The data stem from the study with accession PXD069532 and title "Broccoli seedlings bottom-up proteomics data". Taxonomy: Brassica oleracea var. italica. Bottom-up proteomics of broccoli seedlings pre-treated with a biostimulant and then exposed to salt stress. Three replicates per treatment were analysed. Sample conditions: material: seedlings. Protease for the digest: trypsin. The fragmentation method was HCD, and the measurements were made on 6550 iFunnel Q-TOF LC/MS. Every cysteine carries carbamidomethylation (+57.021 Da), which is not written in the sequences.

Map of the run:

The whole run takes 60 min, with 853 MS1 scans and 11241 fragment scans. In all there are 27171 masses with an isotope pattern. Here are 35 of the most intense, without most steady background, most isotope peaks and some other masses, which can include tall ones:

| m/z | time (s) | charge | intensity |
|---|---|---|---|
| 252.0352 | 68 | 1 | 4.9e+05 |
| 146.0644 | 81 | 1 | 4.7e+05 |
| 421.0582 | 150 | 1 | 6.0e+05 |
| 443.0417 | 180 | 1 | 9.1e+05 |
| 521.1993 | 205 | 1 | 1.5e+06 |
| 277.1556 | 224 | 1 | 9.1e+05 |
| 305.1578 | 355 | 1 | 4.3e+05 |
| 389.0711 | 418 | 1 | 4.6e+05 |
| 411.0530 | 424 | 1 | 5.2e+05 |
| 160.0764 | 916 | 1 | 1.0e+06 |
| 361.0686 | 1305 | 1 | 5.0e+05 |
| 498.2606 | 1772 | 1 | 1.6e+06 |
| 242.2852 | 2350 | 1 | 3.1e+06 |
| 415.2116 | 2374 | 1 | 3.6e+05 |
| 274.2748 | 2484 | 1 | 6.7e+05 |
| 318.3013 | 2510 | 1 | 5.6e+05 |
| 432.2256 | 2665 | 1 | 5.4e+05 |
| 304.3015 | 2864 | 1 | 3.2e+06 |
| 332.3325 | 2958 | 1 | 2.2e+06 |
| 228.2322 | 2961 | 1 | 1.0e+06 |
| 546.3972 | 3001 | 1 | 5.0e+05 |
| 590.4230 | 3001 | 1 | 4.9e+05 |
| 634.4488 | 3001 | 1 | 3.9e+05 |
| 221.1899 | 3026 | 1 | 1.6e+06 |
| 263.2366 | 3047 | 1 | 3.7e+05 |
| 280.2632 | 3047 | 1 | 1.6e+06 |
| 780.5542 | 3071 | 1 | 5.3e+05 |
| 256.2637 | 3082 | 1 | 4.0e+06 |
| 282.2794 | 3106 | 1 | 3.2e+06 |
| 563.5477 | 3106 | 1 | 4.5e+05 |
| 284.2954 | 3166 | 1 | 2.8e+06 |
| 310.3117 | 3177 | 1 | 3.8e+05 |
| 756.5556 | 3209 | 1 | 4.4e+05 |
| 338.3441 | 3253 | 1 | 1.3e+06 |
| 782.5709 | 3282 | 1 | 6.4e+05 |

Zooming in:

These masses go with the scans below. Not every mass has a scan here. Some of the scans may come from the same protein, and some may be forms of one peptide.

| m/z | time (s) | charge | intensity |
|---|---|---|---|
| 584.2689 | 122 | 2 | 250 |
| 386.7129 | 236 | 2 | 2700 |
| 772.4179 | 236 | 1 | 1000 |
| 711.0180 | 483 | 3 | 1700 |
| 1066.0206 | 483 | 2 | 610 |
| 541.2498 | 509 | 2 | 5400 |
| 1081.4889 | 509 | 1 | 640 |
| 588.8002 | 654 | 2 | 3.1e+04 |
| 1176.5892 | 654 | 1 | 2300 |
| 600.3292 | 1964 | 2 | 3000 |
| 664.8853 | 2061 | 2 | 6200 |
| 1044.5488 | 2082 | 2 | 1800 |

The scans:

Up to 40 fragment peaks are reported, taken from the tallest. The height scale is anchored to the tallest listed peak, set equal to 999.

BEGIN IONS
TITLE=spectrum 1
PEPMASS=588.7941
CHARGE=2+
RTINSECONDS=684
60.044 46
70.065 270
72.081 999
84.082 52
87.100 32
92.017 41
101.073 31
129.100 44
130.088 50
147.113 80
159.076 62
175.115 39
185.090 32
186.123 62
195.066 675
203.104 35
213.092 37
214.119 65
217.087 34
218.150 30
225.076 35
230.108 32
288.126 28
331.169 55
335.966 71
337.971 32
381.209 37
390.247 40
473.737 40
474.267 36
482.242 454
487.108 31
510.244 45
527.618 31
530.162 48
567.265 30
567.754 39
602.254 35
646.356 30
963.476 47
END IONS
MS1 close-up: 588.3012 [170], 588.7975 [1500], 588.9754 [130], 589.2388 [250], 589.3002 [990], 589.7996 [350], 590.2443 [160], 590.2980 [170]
Peptide call: GGVPDQLEYAK
Estimated probability: 0.90
Explained peaks:
y1 147.113
y2 218.150
y3 381.209
y8 963.476
y8^2+ 482.242
b3 214.119
y1-H2O 129.100
y1-NH3 130.088
y8-NH3^2+ 473.737
a3 186.123
imm. P 70.065
imm. V 72.081
imm. K-NH3 84.082

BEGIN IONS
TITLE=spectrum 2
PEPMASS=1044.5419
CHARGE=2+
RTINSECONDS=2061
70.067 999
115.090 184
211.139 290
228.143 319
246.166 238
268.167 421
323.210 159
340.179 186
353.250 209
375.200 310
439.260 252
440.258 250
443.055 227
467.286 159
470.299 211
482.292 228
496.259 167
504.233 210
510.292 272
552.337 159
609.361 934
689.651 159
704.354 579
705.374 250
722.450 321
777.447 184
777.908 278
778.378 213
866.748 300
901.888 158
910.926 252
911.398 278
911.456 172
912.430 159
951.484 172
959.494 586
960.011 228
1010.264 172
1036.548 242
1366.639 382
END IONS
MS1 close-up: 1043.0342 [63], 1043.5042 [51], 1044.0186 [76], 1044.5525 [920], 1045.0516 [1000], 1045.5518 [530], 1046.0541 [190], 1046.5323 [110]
Peptide call: GLPLEVISNGYQISLEEAR
Estimated probability: 0.90
Explained peaks:
y3 375.200
y4 504.233
y6 704.354
y12 1366.639
y17^2+ 959.494
b3 268.167
b5 510.292
b6 609.361
b7 722.450
y2-H2O 228.143
PLEVI internal 552.337
imm. P 70.067

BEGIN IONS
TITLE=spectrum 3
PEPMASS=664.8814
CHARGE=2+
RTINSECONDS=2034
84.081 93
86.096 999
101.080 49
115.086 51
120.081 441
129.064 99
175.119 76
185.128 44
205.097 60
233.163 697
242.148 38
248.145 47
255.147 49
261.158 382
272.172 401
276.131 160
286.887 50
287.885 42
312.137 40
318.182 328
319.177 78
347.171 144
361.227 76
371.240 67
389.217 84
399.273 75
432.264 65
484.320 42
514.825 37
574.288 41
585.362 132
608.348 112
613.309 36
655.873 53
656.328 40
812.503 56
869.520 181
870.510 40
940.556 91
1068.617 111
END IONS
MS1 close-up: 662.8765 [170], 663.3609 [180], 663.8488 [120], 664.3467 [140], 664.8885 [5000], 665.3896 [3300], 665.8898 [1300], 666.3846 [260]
Peptide call: IFGAAGGGLTLVPR
Estimated probability: 0.99
Explained peaks:
y1 175.119
y2 272.172
y3 371.240
y4 484.320
y5 585.362
y8 812.503
y9 869.520
y10 940.556
y12 1068.617
y13^2+ 608.348
b2 261.158
b3 318.182
b4 389.217
b7 574.288
y2-NH3 255.147
b8-H2O 613.309
a2 233.163
parent-H2O^2+ 655.873
GA internal 129.064
FG internal 205.097
FGAA internal 347.171
imm. L/I 86.096
imm. F 120.081

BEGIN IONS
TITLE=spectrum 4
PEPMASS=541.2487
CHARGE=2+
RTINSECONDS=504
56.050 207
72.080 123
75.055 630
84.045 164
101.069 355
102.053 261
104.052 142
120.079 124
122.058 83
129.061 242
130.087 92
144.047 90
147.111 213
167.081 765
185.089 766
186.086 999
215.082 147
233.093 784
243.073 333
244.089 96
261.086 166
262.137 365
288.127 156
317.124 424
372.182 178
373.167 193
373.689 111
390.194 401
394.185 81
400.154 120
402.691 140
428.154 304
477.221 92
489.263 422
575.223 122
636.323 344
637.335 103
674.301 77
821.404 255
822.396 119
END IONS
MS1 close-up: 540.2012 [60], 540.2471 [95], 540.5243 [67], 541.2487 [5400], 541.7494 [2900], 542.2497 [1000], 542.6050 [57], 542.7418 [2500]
Peptide call: EMGQFVQDK
Estimated probability: 0.99
Explained peaks:
y1 147.111
y2 262.137
y3 390.194
y4 489.263
y5 636.323
y7 821.404
b2 261.086
y1-NH3 130.087
y3-H2O 372.182
y3-NH3 373.167
y6-H2O^2+ 373.689
y7-NH3^2+ 402.691
b4-H2O 428.154
b5-H2O 575.223
a1 102.053
a2 233.093
GQ internal 186.086
QD internal 244.089
MGQ internal 317.124
imm. V 72.080
imm. E-H2O 84.045
imm. Q 101.069
imm. M 104.052
imm. F 120.079

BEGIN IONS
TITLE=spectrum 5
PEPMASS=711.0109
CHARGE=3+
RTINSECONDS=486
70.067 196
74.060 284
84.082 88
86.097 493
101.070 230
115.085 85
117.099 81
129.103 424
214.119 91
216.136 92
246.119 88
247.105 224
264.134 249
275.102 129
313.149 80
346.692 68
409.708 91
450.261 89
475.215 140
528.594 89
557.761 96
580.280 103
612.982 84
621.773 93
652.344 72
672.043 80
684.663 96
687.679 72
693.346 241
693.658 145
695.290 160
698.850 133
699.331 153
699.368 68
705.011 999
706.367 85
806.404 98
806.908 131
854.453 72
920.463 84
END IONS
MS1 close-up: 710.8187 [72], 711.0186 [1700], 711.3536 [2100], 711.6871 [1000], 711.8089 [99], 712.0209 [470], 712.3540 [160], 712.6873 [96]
Peptide call: QYDISKPQDTTTTTTTTTK
Estimated probability: 0.90
Explained peaks:
y1^2+ 74.060
y4 450.261
y6 652.344
y8 854.453
y13^2+ 698.850
y15^2+ 806.404
y17^2+ 920.463
y1-H2O 129.103
b2-NH3 275.102
b10-NH3^2+ 580.280
a1 101.070
a2 264.134
parent-H2O^3+ 705.011
SK internal 216.136
imm. P 70.067
imm. K-NH3 84.082
imm. L/I 86.097
y15^2+ M+1 806.908

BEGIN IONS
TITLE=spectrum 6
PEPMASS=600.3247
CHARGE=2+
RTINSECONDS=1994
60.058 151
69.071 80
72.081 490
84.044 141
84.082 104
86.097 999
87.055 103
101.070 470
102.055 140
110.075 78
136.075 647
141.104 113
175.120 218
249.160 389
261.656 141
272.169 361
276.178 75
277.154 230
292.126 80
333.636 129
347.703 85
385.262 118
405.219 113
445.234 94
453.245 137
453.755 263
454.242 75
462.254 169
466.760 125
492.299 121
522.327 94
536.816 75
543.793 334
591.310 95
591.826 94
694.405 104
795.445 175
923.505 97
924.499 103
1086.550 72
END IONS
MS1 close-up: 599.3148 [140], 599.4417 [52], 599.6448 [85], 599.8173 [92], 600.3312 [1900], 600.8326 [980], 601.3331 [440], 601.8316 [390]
Peptide call: IYQTATHLPR
Estimated probability: 0.99
Explained peaks:
y1 175.120
y2 272.169
y3 385.262
y6 694.405
y6^2+ 347.703
y7 795.445
y8 923.505
y8^2+ 462.254
y9 1086.550
y9^2+ 543.793
b2 277.154
b3 405.219
y8-H2O^2+ 453.245
a2 249.160
parent-NH3^2+ 591.826
YQ internal 292.126
imm. Q-NH3 84.044
imm. L/I 86.097
imm. Q 101.070
imm. Y 136.075

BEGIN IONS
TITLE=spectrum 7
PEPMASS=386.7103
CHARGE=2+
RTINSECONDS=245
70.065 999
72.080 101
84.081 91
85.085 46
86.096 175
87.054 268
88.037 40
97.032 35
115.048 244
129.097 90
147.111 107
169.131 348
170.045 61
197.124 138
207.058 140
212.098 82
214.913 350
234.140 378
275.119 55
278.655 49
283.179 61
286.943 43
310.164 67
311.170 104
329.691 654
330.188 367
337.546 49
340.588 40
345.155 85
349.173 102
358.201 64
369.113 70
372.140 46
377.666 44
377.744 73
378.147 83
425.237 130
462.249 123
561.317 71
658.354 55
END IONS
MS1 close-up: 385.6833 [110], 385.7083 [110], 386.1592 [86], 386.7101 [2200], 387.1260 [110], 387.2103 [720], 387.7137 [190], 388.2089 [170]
Peptide call: GGPVLDSK
Estimated probability: 0.99
Explained peaks:
y1 147.111
y2 234.140
y3 349.173
y4 462.249
y5 561.317
y6^2+ 329.691
y7^2+ 358.201
b2 115.048
b3 212.098
b4 311.170
a2 87.054
PVLD internal 425.237
imm. P 70.065
imm. V 72.080
imm. K-NH3 84.081
imm. L/I 86.096

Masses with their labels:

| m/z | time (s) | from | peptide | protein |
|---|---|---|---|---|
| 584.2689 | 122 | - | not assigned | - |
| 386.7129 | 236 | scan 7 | GGPVLDSK | Uncharacterized protein (A0A3P6DF70) |
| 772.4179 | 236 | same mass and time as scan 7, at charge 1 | GGPVLDSK | Uncharacterized protein (A0A3P6DF70) |
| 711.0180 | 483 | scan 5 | QYDISKPQDTTTTTTTTTK | Oleosin (A0A3P6C0K5) |
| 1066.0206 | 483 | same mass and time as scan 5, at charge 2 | QYDISKPQDTTTTTTTTTK | Oleosin (A0A3P6C0K5) |
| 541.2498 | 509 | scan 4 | EMGQFVQDK | Oleosin (A0A3P6C0K5) |
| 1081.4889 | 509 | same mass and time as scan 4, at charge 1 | EMGQFVQDK | Oleosin (A0A3P6C0K5) |
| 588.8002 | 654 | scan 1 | GGVPDQLEYAK | Oleosin (A0A3P6C0K5) |
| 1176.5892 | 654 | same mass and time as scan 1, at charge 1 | GGVPDQLEYAK | Oleosin (A0A3P6C0K5) |
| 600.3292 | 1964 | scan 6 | IYQTATHLPR | Bifunctional inhibitor/plant lipid transfer protein/seed storage helical domain-containing protein (A0A3P6A066) |
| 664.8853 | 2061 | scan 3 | IFGAAGGGLTLVPR | Uncharacterized protein (A0A3P6DF70) |
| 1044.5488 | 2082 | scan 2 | GLPLEVISNGYQISLEEAR | 11S globulin (A0A3P6EW49) |

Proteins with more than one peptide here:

- Scans 1, 4 and 5: 3 peptides of Oleosin (BOLC4T26321H, A0A3P6C0K5). These scans cover residues 153-163, 179-187 and 193-211 of its 220 residues.
- Scans 3 and 7: 2 peptides of Uncharacterized protein (BOLC9T55136H, A0A3P6DF70). These scans cover residues 21-28 and 43-56 of its 197 residues.